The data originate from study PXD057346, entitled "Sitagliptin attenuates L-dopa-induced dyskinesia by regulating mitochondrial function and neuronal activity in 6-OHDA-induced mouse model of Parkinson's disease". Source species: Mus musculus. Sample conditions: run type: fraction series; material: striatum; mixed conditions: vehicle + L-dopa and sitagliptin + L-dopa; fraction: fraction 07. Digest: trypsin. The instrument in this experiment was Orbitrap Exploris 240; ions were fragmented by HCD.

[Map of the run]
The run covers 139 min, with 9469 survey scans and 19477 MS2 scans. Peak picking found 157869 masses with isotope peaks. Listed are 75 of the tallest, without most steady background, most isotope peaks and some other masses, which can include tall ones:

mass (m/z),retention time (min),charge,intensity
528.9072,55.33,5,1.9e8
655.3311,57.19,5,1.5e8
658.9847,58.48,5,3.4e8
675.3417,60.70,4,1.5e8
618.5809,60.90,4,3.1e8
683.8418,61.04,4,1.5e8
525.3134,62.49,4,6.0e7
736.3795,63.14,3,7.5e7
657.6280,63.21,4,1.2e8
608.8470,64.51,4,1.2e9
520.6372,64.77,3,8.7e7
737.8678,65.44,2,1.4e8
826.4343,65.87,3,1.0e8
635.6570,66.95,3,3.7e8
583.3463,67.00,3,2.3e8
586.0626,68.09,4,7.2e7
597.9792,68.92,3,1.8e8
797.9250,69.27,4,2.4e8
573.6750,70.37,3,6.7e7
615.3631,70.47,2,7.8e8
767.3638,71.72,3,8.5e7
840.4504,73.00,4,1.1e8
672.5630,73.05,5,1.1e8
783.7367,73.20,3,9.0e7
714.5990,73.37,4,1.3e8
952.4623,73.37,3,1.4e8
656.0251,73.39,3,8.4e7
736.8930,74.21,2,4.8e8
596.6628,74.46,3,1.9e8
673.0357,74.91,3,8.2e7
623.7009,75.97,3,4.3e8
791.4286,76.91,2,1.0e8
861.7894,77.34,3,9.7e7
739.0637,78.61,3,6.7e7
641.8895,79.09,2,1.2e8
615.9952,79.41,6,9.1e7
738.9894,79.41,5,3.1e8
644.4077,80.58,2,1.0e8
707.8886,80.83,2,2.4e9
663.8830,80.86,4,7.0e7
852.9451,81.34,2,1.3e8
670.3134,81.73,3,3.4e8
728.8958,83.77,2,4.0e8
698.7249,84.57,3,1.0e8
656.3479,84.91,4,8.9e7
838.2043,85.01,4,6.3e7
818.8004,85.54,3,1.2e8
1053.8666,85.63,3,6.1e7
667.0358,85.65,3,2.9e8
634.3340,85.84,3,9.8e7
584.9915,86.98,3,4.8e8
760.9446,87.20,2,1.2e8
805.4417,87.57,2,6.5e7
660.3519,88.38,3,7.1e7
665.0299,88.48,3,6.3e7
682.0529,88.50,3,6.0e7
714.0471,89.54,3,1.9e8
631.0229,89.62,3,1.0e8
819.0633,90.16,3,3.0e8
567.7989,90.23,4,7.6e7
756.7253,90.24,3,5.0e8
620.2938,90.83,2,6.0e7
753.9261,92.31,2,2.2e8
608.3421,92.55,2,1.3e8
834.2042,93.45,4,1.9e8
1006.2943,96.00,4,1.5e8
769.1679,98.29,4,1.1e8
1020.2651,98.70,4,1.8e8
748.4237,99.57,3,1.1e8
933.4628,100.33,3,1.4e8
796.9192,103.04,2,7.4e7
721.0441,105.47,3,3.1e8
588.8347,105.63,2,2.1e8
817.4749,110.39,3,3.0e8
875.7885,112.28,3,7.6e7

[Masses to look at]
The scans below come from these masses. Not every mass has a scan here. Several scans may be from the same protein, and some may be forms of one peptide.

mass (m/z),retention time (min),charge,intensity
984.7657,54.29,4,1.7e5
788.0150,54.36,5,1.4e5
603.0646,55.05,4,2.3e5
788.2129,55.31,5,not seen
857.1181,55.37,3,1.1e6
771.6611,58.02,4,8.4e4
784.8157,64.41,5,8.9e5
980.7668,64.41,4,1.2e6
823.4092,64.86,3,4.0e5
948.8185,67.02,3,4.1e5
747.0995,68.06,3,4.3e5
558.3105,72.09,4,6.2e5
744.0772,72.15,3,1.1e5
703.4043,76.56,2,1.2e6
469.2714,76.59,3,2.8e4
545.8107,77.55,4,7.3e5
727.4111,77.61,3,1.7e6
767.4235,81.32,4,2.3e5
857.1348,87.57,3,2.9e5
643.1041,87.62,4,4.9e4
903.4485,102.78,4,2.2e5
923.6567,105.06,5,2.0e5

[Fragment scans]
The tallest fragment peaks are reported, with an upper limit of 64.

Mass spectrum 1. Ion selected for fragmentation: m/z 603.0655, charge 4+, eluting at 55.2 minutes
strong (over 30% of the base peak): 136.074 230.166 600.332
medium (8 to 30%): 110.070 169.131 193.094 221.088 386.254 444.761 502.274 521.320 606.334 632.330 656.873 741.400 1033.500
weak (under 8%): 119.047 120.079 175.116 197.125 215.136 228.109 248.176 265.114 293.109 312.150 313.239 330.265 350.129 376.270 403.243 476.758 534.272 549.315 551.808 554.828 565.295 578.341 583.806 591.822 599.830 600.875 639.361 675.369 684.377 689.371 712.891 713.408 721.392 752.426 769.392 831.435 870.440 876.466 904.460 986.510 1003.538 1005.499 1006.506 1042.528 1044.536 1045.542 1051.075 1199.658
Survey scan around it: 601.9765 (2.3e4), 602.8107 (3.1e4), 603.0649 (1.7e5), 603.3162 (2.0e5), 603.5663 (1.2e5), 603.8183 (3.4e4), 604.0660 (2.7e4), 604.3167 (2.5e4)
Peptide call: YK[+229.1629]YGYEIPVDM[+15.9949]LC[+57.0215]K[+229.1629]R
Reliability: 99%
From: Proteasome subunit alpha type-6 (Psma6, Q9QUM9)
Peak assignments:
- imm Y, 136.074
- y1, 175.116
- tag ion, 230.166
- PVD internal, 312.150
- GYE internal, 350.129
- y4++, 403.243
- y5-CH4SO++, 444.761
- y5++, 476.758
- y6-CH4SO++, 502.274
- b2, 521.320
- y6++, 534.272
- y7-CH4SO++, 551.808
- K[+229.1629]YG internal, 578.341
- y7++, 583.806
- y8-CH4SO++, 600.332
- y8++, 632.330
- y3-NH3, 675.369
- b3, 684.377
- a4, 713.408
- b4, 741.400
- a5, 876.466
- b5, 904.460
- y6-CH4SO, 1003.538
- b6, 1033.500
- y8-CH4SO, 1199.658

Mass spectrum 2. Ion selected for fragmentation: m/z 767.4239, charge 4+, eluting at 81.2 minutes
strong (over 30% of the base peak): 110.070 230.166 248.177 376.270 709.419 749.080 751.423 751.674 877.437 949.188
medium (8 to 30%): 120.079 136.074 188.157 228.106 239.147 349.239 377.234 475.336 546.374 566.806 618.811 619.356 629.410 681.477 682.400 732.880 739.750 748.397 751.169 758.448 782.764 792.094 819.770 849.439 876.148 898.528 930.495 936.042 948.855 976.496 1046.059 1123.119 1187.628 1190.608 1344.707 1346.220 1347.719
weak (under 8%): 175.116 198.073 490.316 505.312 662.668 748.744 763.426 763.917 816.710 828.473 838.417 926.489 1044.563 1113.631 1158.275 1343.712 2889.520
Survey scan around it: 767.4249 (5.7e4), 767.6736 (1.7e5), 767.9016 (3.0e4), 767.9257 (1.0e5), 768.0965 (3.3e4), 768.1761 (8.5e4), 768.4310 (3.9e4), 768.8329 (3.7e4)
Peptide call: [+229.1629]-FLEEEVRPLLK[+229.1629]PYGN[+0.9840]EM[+15.9949]AVK[+229.1629]
Reliability: 80%
Other possibilities: none of these (20%)
From: Adenylosuccinate lyase (Adsl, P54822), if the peptide is right
Peak assignments:
- imm F, 120.079
- imm Y, 136.074
- tag ion, 230.166
- a1, 349.239
- y1, 376.270
- b1, 377.234
- y2, 475.336
- b2, 490.316
- y3, 546.374
- b7++, 566.806
- b3, 619.356
- y4-CH4SO, 629.410
- PLLK[+229.1629] internal, 681.477
- b4, 748.397
- b15+++, 749.080
- precursor-CH4SO++++, 751.423
- precursor-CH4SO++++ 13C, 751.674
- y5-CH4SO, 758.448
- b16+++, 792.094
- a5, 849.439
- b5, 877.437
- b11-NH3++, 898.528
- y7-CH4SO, 930.495
- b6, 976.496
- b15++, 1123.119
- y9-CH4SO, 1190.608

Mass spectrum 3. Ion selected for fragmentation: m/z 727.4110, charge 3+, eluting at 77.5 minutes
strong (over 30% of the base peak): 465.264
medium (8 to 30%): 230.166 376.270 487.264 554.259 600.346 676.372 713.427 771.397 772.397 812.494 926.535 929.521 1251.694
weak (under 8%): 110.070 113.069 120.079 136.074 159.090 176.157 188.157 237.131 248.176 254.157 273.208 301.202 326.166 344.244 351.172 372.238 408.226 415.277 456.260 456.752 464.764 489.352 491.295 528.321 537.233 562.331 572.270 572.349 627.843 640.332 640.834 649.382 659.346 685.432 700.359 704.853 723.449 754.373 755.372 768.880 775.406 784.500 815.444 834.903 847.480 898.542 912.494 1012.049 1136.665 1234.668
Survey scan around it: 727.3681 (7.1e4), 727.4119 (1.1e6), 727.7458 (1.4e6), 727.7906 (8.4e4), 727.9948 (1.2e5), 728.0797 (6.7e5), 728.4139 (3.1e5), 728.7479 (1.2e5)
Peptide call: [+229.1629]-AADLLVNPLDPRNADK[+229.1629]
Reliability: 99%
From: SRSF protein kinase 2 (Srpk2, O54781)
Peak assignments:
- tag ion, 230.166
- PR internal, 254.157
- a1, 273.208
- b1, 301.202
- PLD internal, 326.166
- a2, 344.244
- b2, 372.238
- y1, 376.270
- y5-NH3++, 408.226
- y6-H2O++, 456.260
- y6-NH3++, 456.752
- y6++, 465.264
- b3, 487.264
- y2, 491.295
- PRNAD internal, 554.259
- y3, 562.331
- a4, 572.349
- b4, 600.346
- y9++, 627.843
- y4-NH3, 659.346
- y4, 676.372
- a5, 685.432
- b5, 713.427
- a6, 784.500
- b6, 812.494
- y5-NH3, 815.444
- y13++, 847.480
- a7, 898.542
- y6-NH3, 912.494
- b7, 926.535
- y6, 929.521
- b9, 1136.665
- b10-NH3, 1234.668
- b10, 1251.694

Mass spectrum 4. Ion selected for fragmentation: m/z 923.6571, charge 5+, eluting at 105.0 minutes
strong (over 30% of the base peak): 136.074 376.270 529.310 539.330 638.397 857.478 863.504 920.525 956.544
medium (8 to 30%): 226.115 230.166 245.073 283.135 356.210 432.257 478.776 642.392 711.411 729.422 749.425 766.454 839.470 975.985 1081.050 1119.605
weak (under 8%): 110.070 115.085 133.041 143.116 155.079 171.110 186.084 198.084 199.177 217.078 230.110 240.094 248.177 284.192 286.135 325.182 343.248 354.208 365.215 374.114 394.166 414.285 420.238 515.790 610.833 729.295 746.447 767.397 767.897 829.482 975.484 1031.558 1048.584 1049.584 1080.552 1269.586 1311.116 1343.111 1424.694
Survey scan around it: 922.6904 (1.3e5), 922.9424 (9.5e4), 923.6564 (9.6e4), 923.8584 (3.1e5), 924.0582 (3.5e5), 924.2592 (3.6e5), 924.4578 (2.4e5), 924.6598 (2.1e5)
Peptide call: [+229.1629]-IADISQVYTQNAEMRPLGC[+57.0215]C[+57.0215]M[+15.9949]ILIGIDEEQGPQVYK[+229.1629]
Reliability: 99%
From: Proteasome subunit alpha type-6 (Psma6, Q9QUM9)
Peak assignments:
- imm C(cam), 133.041
- imm Y, 136.074
- LG-CO internal, 143.116
- GP internal, 155.079
- LG internal, 171.110
- NA internal, 186.084
- DE-CO internal, 217.078
- PQ internal, 226.115
- TQ internal, 230.110
- tag ion, 230.166
- DE internal, 245.073
- QGP internal, 283.135
- LIG internal, 284.192
- GID internal, 286.135
- PQV internal, 325.182
- b1, 343.248
- DEE internal, 374.114
- y1, 376.270
- b2, 414.285
- y5++, 432.257
- b3, 529.310
- y2, 539.330
- y3, 638.397
- b4, 642.392
- b5-H2O, 711.411
- b5, 729.422
- y4-NH3, 749.425
- y4, 766.454
- a6, 829.482
- b6-H2O, 839.470
- b6, 857.478
- y5, 863.504
- y6, 920.525
- b7, 956.544
- b15++, 975.484
- b15++ 13C, 975.985
- y7-NH3, 1031.558
- y7, 1048.584
- y7 13C, 1049.584
- b17++, 1080.552
- b17++ 13C, 1081.050
- b8, 1119.605

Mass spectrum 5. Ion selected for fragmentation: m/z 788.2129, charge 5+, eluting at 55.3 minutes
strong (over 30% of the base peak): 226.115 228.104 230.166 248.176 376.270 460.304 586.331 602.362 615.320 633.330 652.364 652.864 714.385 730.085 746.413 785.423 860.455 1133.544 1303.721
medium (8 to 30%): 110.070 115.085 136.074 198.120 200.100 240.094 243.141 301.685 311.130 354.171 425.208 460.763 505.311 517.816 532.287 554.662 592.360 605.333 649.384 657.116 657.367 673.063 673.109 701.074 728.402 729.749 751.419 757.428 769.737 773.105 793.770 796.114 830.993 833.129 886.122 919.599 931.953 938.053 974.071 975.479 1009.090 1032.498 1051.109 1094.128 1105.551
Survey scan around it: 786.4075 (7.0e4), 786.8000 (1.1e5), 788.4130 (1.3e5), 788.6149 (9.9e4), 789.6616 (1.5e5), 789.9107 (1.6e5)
Peptide call: [+229.1629]-NTSTINN[+0.9840]GTPQQAQSM[+15.9949]AATIK[+229.1629]PGDDWK[+229.1629]K[+229.1629] at M+1
Reliability: 70%
Other possibilities: [+229.1629]-NTSTINN[+0.9840]GTPQQAQ[+0.9840]SM[+15.9949]AATIK[+229.1629]PGDDWK[+229.1629]K[+229.1629] (5%); [+229.1629]-NTSTINN[+0.9840]GTPQQ[+0.9840]AQSM[+15.9949]AATIK[+229.1629]PGDDWK[+229.1629]K[+229.1629] (5%); [+229.1629]-NTSTINN[+0.9840]GTPQ[+0.9840]QAQSM[+15.9949]AATIK[+229.1629]PGDDWK[+229.1629]K[+229.1629] (5%)
From: Probable ATP-dependent RNA helicase DDX6 (Ddx6, P54823)
Peak assignments (top candidate):
- PQ-CO internal, 198.120
- QA internal, 200.100
- PQ internal, 226.115
- tag ion, 230.166
- PQQ internal, 354.171
- y1, 376.270
- PQQA internal, 425.208
- y3++, 460.304
- y4++, 517.816
- b3, 532.287
- a4, 605.333
- b4-H2O, 615.320
- b4, 633.330
- y11+++, 649.384
- y7++, 652.364
- y7++ 13C, 652.864
- y12+++, 673.063
- b5-H2O, 728.402
- b5, 746.413
- y15+++, 793.770
- y8++, 830.993
- b6, 860.455
- y3, 919.599
- y10++, 938.053
- b7, 975.479
- y12++, 1009.090
- b8, 1032.498
- a9, 1105.551
- b9, 1133.544
- y7, 1303.721

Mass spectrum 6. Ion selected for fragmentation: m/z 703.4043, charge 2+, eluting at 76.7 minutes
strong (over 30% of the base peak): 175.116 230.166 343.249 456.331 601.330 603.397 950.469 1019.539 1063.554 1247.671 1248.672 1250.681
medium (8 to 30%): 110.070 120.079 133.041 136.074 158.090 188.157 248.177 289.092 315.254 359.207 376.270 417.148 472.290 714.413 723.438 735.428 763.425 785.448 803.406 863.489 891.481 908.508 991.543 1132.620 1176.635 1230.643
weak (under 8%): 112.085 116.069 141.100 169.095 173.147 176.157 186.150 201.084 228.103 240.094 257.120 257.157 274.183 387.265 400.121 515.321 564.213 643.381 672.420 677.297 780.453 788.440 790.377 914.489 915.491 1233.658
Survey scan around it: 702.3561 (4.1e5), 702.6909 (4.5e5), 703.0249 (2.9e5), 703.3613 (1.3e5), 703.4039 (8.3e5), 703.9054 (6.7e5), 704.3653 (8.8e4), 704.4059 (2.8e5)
Peptide call: [+229.1629]-LLFC[+57.0215]QQLVR
Reliability: 99%
From: ubiquitinyl hydrolase 1 (Usp35, M0QWN7)
Peak assignments:
- imm R-NH3, 112.085
- imm F, 120.079
- imm C(cam), 133.041
- y1-NH3, 158.090
- y1, 175.116
- tag ion, 230.166
- QQ internal, 257.120
- y2-NH3, 257.157
- y2, 274.183
- C[+57.0215]Q internal, 289.092
- a1, 315.254
- b1, 343.249
- y3, 387.265
- C[+57.0215]QQ internal, 417.148
- b2, 456.331
- y4, 515.321
- FC[+57.0215]QQ internal, 564.213
- b3, 603.397
- y5, 643.381
- a4, 735.428
- b4, 763.425
- y6, 803.406
- a5, 863.489
- b5, 891.481
- y7, 950.469
- a6, 991.543
- b6, 1019.539
- y8, 1063.554
- b7, 1132.620
Probably mixed in: [+229.1629]-EIEIAEQEM[+15.9949]PALM[+15.9949]ALR [z=3] - b2 472.290, b3 601.330, b4 714.413, b5 785.448, b6 914.489

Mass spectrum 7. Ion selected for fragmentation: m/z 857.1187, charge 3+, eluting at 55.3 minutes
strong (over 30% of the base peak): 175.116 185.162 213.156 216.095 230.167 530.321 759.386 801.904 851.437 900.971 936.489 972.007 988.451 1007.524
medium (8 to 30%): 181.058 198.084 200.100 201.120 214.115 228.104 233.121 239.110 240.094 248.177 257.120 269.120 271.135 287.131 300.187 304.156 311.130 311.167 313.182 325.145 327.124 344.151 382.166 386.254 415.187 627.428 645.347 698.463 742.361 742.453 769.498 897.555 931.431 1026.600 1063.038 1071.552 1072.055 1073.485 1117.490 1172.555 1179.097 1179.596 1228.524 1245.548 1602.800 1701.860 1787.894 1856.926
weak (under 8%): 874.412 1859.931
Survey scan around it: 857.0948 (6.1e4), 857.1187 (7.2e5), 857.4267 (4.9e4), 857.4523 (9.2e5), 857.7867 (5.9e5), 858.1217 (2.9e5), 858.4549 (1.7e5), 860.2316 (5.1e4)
Peptide call: VLSQQAAAVVK[+229.1629]QEGGDNDLIER
Reliability: 99%
From: Adenylosuccinate lyase (Adsl, P54822)
Peak assignments:
- y1, 175.116
- a2, 185.162
- SQ-H2O internal, 198.084
- QA internal, 200.100
- LS internal, 201.120
- b2, 213.156
- AAA internal, 214.115
- SQ internal, 216.095
- tag ion, 230.167
- QQ internal, 257.120
- QAA internal, 271.135
- y2-NH3, 287.131
- b3, 300.187
- y2, 304.156
- AAAV internal, 313.182
- SQQ internal, 344.151
- SQQA internal, 415.187
- y4, 530.321
- AVVK[+229.1629] internal, 627.428
- y5, 645.347
- y6-NH3, 742.361
- y6, 759.386
- y12++, 801.904
- y13++, 851.437
- y7, 874.412
- y14++, 900.971
- y8, 931.431
- y15++, 936.489
- y16++, 972.007
- y9, 988.451
- y17++, 1007.524
- y18-NH3++, 1063.038
- y18++, 1071.552
- y18++ 13C, 1072.055
- y10, 1117.490
- y20++, 1179.097
- y20++ 13C, 1179.596
- y11-NH3, 1228.524
- y11, 1245.548
- y12, 1602.800
- y13, 1701.860

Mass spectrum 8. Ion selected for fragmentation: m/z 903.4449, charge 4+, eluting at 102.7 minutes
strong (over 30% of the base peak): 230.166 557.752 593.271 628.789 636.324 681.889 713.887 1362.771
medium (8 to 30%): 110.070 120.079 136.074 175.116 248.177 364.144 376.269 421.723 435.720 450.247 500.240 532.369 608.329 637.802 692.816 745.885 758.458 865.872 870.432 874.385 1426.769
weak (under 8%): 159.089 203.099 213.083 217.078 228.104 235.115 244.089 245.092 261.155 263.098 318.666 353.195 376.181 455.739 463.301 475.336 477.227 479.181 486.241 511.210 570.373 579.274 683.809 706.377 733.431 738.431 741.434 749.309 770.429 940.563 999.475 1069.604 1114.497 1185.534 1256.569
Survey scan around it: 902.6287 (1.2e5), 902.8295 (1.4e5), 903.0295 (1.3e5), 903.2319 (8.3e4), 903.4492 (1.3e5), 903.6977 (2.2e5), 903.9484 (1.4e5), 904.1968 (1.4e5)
Peptide call: [+229.1629]-YGWPHEDAAQFTDFLIPM[+15.9949]LEM[+15.9949]VPEK[+229.1629]R
Reliability: 99%
From: SRSF protein kinase 2 (Srpk2, O54781)
Peak assignments:
- imm H, 110.070
- imm F, 120.079
- imm Y, 136.074
- imm W, 159.089
- y1, 175.116
- TD internal, 217.078
- tag ion, 230.166
- PH internal, 235.115
- PM[+15.9949] internal, 245.092
- FL internal, 261.155
- DF internal, 263.098
- FTD internal, 364.144
- DFL internal, 376.181
- b5++, 435.720
- b2, 450.247
- TDFL internal, 477.227
- PHED internal, 479.181
- b6++, 500.240
- FTDF internal, 511.210
- y2, 532.369
- b7++, 557.752
- b8++, 593.271
- a3, 608.329
- b9++, 628.789
- b3, 636.324
- b10-H2O++, 683.809
- b10++, 692.816
- y10-CH4SO++, 713.887
- y4-NH3, 741.434
- y10++, 745.885
- y4, 758.458
- b13-NH3++, 865.872
- b5, 870.432
- b13++, 874.385
- y6-CH4SO, 940.563
- b6, 999.475
- y7-CH4SO, 1069.604
- b7, 1114.497
- b8, 1185.534
- b9, 1256.569
- y10-CH4SO, 1426.769

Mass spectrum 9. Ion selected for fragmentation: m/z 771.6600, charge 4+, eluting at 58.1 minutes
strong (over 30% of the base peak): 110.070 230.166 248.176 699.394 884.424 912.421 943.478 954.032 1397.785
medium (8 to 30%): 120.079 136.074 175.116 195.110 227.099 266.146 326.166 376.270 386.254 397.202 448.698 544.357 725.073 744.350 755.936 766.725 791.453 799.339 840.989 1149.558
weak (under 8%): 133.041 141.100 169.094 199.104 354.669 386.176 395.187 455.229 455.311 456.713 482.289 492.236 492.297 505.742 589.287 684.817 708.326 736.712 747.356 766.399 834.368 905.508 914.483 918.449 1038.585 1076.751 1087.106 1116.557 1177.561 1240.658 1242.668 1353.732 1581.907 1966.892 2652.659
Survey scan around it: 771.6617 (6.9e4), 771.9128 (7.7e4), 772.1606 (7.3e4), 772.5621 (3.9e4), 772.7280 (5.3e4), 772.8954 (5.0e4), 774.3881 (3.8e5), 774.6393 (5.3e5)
Peptide call: SPNRSPC[+57.0215]LPPAPEVALPK[+229.1629]PVTQAAGSGR
Reliability: 90%
From: Phosphatidylinositol 4,5-bisphosphate 5-phosphatase A (Inpp5j, P59644)
Peak assignments:
- imm C(cam), 133.041
- y1, 175.116
- tag ion, 230.166
- PPA internal, 266.146
- PEV internal, 326.166
- PAPE internal, 395.187
- APEV internal, 397.202
- b4, 455.229
- b8++, 456.713
- PPAPE internal, 492.236
- b11++, 589.287
- y12++, 699.394
- y8, 747.356
- y13++, 755.936
- y14++, 791.453
- b7, 799.339
- y15++, 840.989
- a8, 884.424
- y16++, 905.508
- b8, 912.421
- y10, 943.478
- y17++, 954.032
- a11, 1149.558
- b11, 1177.561
- y12, 1397.785
- y14, 1581.907

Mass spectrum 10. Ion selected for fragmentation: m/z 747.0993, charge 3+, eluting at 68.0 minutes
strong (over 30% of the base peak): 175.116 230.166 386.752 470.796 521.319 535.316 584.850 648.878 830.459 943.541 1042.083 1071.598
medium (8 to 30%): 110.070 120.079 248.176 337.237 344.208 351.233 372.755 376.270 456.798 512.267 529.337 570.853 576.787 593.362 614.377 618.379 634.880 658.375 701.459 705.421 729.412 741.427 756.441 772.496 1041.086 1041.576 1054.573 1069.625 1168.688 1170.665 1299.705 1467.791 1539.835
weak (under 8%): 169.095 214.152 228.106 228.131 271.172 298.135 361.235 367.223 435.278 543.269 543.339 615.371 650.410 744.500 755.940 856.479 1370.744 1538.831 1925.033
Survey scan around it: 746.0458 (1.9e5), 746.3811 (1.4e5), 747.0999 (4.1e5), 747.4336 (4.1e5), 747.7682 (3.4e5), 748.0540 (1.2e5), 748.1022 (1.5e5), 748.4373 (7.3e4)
Peptide call: [+229.1629]-NK[+229.1629]APAEVQITAEQLLR
Reliability: 99%
From: Crooked neck-like protein 1 (Crnkl1, P63154)
Peak assignments:
- AP internal, 169.095
- y1, 175.116
- VQ internal, 228.131
- tag ion, 230.166
- y2-NH3, 271.172
- PAE internal, 298.135
- b1, 344.208
- b2++, 351.233
- b3++, 386.752
- b4++, 435.278
- b5++, 470.796
- y4, 529.337
- b6++, 535.316
- b7++, 584.850
- b8++, 648.878
- y5, 658.375
- b2, 701.459
- b9++, 705.421
- y6, 729.412
- precursor-NH3+++, 741.427
- a3, 744.500
- b10++, 755.940
- b10++ 13C, 756.441
- b3, 772.496
- y7, 830.459
- y8, 943.541
- y9-NH3, 1054.573
- b6, 1069.625
- y9, 1071.598
- b7, 1168.688
- y10, 1170.665
- y11, 1299.705
- y12, 1370.744
- y13, 1467.791
- y14, 1538.831
- y14 13C, 1539.835

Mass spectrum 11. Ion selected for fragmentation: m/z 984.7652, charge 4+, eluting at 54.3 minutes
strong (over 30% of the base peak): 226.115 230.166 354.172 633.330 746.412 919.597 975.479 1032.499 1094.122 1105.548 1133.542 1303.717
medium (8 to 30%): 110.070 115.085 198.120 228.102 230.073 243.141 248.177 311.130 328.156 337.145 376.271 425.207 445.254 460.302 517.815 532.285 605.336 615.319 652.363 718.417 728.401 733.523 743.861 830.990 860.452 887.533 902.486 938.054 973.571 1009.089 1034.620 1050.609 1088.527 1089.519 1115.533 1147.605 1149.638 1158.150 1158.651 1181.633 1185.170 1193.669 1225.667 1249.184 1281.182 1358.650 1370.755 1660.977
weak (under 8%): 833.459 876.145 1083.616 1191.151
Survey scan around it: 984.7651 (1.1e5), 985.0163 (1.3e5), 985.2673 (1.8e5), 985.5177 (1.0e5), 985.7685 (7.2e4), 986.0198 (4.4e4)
Peptide call: [+229.1629]-NTSTINN[+0.9840]GTPQQAQSM[+15.9949]AATIK[+229.1629]PGDDWK[+229.1629]K[+229.1629]
Reliability: 99%
From: Probable ATP-dependent RNA helicase DDX6 (Ddx6, P54823)
Peak assignments:
- PQ-CO internal, 198.120
- PQ internal, 226.115
- NN[+0.9840] internal, 230.073
- tag ion, 230.166
- QQA internal, 328.156
- PQQ internal, 354.172
- y1, 376.271
- PQQA internal, 425.207
- b2, 445.254
- y3++, 460.302
- y4++, 517.815
- b3, 532.285
- a4, 605.336
- b4-H2O, 615.319
- b4, 633.330
- y7++, 652.363
- a5, 718.417
- b5-H2O, 728.401
- y2, 733.523
- b5, 746.412
- y8++, 830.990
- b6, 860.452
- y9++, 887.533
- y3, 919.597
- y10++, 938.054
- y11++, 973.571
- b7, 975.479
- y12++, 1009.089
- b8, 1032.499
- y4, 1034.620
- a9, 1105.548
- b9-H2O, 1115.533
- b9, 1133.542
- y5, 1149.638
- y15-NH3++, 1181.633
- y16-CH4SO++, 1193.669
- y16++, 1225.667
- y17-NH3++, 1281.182
- y7, 1303.717
- b11, 1358.650
- y8, 1660.977

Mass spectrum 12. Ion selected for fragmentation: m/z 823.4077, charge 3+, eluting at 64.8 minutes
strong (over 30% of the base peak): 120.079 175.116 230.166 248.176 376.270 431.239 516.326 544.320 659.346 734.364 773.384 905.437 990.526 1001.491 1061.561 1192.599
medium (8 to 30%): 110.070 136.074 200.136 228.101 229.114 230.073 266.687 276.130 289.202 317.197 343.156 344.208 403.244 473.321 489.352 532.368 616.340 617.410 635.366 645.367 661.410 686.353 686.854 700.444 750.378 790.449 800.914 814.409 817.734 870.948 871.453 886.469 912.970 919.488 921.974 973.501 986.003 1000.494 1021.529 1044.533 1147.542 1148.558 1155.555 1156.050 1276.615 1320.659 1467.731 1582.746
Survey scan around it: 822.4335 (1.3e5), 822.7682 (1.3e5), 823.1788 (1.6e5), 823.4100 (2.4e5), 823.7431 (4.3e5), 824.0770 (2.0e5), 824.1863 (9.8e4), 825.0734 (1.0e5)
Peptide call: [+229.1629]-SNLN[+0.9840]NIDFQMAAEEEK[+229.1629]R
Reliability: 99%
From: Adenylosuccinate lyase (Adsl, P54822)
Peak assignments:
- imm F, 120.079
- y1, 175.116
- LN[+0.9840] internal, 229.114
- N[+0.9840]N internal, 230.073
- tag ion, 230.166
- y2++, 266.687
- FQ internal, 276.130
- a1, 289.202
- b1, 317.197
- NLN[+0.9840] internal, 343.156
- a2, 403.244
- b2, 431.239
- a3, 516.326
- y2, 532.368
- b3, 544.320
- EEK[+229.1629] internal, 616.340
- b4, 659.346
- y3, 661.410
- y10++, 734.364
- b5, 773.384
- y4, 790.449
- precursor-NH3+++, 817.734
- b6, 886.469
- y13++, 905.437
- y5, 919.488
- y6-NH3, 973.501
- y6, 990.526
- b7, 1001.491
- y7-NH3, 1044.533
- y7, 1061.561
- b8, 1148.558
- y8, 1192.599
- b9, 1276.615
- y9, 1320.659
- y10, 1467.731
- y11, 1582.746

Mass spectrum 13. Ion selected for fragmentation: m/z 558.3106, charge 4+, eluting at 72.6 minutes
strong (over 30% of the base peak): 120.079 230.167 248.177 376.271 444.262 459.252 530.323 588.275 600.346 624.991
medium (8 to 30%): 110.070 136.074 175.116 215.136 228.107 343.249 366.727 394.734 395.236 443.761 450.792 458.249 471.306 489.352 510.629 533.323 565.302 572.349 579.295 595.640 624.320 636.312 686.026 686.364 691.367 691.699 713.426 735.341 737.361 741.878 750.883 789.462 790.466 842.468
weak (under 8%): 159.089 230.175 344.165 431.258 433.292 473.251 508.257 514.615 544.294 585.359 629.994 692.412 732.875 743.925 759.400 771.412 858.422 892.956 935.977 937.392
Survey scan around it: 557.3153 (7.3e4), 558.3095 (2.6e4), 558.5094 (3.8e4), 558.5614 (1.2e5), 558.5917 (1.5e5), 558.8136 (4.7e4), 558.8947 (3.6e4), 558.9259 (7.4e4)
Peptide call: [+229.1629]-LQEIEELEREAERK[+229.1629]
Reliability: 99%
From: SRSF protein kinase 2 (Srpk2, O54781)
Peak assignments:
- tag ion, 230.167
- b1, 343.249
- y4++, 366.727
- y1, 376.271
- b2, 471.306
- y11+++, 544.294
- y7-NH3++, 565.302
- a3, 572.349
- b3, 600.346
- y13+++, 629.994
- y9-NH3++, 686.364
- b4, 713.426
- y10-NH3++, 750.883
- y10++, 759.400
- b5, 842.468
- y13-NH3++, 935.977

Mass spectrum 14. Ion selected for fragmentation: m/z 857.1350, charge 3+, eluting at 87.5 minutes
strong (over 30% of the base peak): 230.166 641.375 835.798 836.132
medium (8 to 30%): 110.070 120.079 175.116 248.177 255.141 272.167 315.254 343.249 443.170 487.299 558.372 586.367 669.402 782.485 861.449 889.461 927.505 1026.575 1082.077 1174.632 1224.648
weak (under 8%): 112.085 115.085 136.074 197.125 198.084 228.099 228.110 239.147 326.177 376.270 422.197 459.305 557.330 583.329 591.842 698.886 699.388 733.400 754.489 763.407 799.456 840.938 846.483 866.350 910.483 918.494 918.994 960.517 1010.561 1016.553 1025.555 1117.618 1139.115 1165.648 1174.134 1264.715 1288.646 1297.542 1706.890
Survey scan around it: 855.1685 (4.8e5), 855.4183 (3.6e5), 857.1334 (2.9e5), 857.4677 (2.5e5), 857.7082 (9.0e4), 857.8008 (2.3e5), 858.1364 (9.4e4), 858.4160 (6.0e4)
Peptide call: [+229.1629]-LGSVM[+15.9949]LPTEDVRVQELTLAPR
Reliability: 99%
From: ubiquitinyl hydrolase 1 (Usp35, M0QWN7)
Peak assignments:
- imm R-NH3, 112.085
- y1, 175.116
- tag ion, 230.166
- y2-NH3, 255.141
- y2, 272.167
- a1, 315.254
- y3-NH3, 326.177
- b1, 343.249
- PTED internal, 443.170
- a3, 459.305
- b3, 487.299
- y5, 557.330
- a4, 558.372
- y10-NH3++, 583.329
- b4, 586.367
- y10++, 591.842
- y11++, 641.375
- b5-CH4SO, 669.402
- y12++, 698.886
- y12++ 13C, 699.388
- b5, 733.400
- y13++, 763.407
- b6-CH4SO, 782.485
- y7, 799.456
- precursor-CH4SO+++, 835.798
- precursor-CH4SO+++ 13C, 836.132
- b6, 846.483
- y8-NH3, 910.483
- y16++, 918.994
- y8, 927.505
- y9, 1026.575
- y10-NH3, 1165.648
- b10-CH4SO, 1224.648
- y11-NH3, 1264.715
- b10, 1288.646
- y15-NH3, 1706.890

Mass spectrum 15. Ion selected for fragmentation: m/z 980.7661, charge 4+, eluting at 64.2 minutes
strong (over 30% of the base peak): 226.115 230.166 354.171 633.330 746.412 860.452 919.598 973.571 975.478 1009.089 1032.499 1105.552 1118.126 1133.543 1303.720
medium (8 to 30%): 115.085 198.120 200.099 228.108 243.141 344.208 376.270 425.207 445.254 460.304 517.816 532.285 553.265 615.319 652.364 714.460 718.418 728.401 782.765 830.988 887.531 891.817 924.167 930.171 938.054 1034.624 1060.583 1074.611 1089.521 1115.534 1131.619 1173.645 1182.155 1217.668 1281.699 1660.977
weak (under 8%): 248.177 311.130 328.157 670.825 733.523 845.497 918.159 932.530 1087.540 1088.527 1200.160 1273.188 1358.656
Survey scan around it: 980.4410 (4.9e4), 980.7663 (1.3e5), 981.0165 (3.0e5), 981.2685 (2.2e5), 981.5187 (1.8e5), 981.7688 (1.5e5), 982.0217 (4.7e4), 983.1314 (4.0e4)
Compared with scan 11, the neutral mass is about 16.00 Da lighter. Recurring here: scan 11's y7, y7++, y8, y8++, y9++, y10++, y11++ and y12++. Moved by the same mass, divided by the ion's charge: that scan's y16++ to 1217.668.
Peptide call: [+229.1629]-NTSTINN[+0.9840]GTPQQAQSMAATIK[+229.1629]PGDDWK[+229.1629]K[+229.1629]
Reliability: 99%
From: Probable ATP-dependent RNA helicase DDX6 (Ddx6, P54823)
Peak assignments:
- PQ-CO internal, 198.120
- QA internal, 200.099
- PQ internal, 226.115
- tag ion, 230.166
- QQA internal, 328.157
- b1, 344.208
- PQQ internal, 354.171
- y1, 376.270
- PQQA internal, 425.207
- b2, 445.254
- y3++, 460.304
- y4++, 517.816
- b3, 532.285
- PQQAQ internal, 553.265
- b4-H2O, 615.319
- b4, 633.330
- y7++, 652.364
- a5, 718.418
- b5-H2O, 728.401
- y2, 733.523
- b5, 746.412
- y8++, 830.988
- b6, 860.452
- y9++, 887.531
- y3, 919.598
- y10++, 938.054
- y11++, 973.571
- b7, 975.478
- y12++, 1009.089
- b8, 1032.499
- y4, 1034.624
- y13++, 1074.611
- a9, 1105.552
- b9-H2O, 1115.534
- y14++, 1118.126
- b9, 1133.543
- y15-NH3++, 1173.645
- y15++, 1182.155
- y16++, 1217.668
- y17-NH3++, 1273.188
- y17++, 1281.699
- y7, 1303.720
- b11, 1358.656
- y8, 1660.977

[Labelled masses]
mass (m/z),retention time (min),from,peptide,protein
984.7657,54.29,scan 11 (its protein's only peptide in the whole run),[+229.1629]-NTSTINN[+0.9840]GTPQQAQSM[+15.9949]AATIK[+229.1629]PGDDWK[+229.1629]K[+229.1629],Ddx6 (rests on one peptide)
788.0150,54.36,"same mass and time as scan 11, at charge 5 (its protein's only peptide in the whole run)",[+229.1629]-NTSTINN[+0.9840]GTPQQAQSM[+15.9949]AATIK[+229.1629]PGDDWK[+229.1629]K[+229.1629],Ddx6 (rests on one peptide)
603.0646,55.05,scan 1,YK[+229.1629]YGYEIPVDM[+15.9949]LC[+57.0215]K[+229.1629]R,Psma6
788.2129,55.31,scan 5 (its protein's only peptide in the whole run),[+229.1629]-NTSTINN[+0.9840]GTPQQAQSM[+15.9949]AATIK[+229.1629]PGDDWK[+229.1629]K[+229.1629] at M+1 (modification uncertain),Ddx6 (rests on one peptide)
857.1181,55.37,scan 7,VLSQQAAAVVK[+229.1629]QEGGDNDLIER,Adsl
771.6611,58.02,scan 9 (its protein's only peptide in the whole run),SPNRSPC[+57.0215]LPPAPEVALPK[+229.1629]PVTQAAGSGR,Inpp5j (rests on one peptide)
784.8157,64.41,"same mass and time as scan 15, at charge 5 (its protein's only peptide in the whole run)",[+229.1629]-NTSTINN[+0.9840]GTPQQAQSMAATIK[+229.1629]PGDDWK[+229.1629]K[+229.1629],Ddx6 (rests on one peptide)
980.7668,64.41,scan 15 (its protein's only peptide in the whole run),[+229.1629]-NTSTINN[+0.9840]GTPQQAQSMAATIK[+229.1629]PGDDWK[+229.1629]K[+229.1629],Ddx6 (rests on one peptide)
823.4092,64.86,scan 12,[+229.1629]-SNLN[+0.9840]NIDFQMAAEEEK[+229.1629]R,Adsl
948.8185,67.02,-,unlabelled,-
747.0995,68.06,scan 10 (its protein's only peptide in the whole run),[+229.1629]-NK[+229.1629]APAEVQITAEQLLR,Crnkl1 (rests on one peptide)
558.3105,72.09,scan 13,[+229.1629]-LQEIEELEREAERK[+229.1629],Srpk2
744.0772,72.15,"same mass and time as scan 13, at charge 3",[+229.1629]-LQEIEELEREAERK[+229.1629],Srpk2
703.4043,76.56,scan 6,[+229.1629]-LLFC[+57.0215]QQLVR,Usp35
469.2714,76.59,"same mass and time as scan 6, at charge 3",[+229.1629]-LLFC[+57.0215]QQLVR,Usp35
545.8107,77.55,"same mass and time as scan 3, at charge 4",[+229.1629]-AADLLVNPLDPRNADK[+229.1629],Srpk2
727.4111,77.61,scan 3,[+229.1629]-AADLLVNPLDPRNADK[+229.1629],Srpk2
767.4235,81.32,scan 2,[+229.1629]-FLEEEVRPLLK[+229.1629]PYGN[+0.9840]EM[+15.9949]AVK[+229.1629] (uncertain),"Adsl, if the peptide is right"
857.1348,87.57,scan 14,[+229.1629]-LGSVM[+15.9949]LPTEDVRVQELTLAPR,Usp35
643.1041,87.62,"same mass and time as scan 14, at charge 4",[+229.1629]-LGSVM[+15.9949]LPTEDVRVQELTLAPR,Usp35
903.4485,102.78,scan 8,[+229.1629]-YGWPHEDAAQFTDFLIPM[+15.9949]LEM[+15.9949]VPEK[+229.1629]R,Srpk2
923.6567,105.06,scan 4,[+229.1629]-IADISQVYTQNAEMRPLGC[+57.0215]C[+57.0215]M[+15.9949]ILIGIDEEQGPQVYK[+229.1629],Psma6

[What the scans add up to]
- Scans 1 and 4: 2 peptides of Proteasome subunit alpha type-6 (Psma6, Q9QUM9). These scans cover residues 103-153 of its 246 residues.
- Scans 3, 8 and 13: 3 peptides of SRSF protein kinase 2 (Srpk2, O54781). These scans cover residues 285-298, 501-516 and 642-667 of its 681 residues.
- Scans 6 and 14: 2 peptides of ubiquitinyl hydrolase 1 (Usp35, M0QWN7). These scans cover residues 162-170 and 611-631 of its 1009 residues.
- Scans 7 and 12: 2 peptides of Adenylosuccinate lyase (Adsl, P54822). These scans cover residues 67-83 and 405-426 of its 484 residues. Scan 2 may belong here too.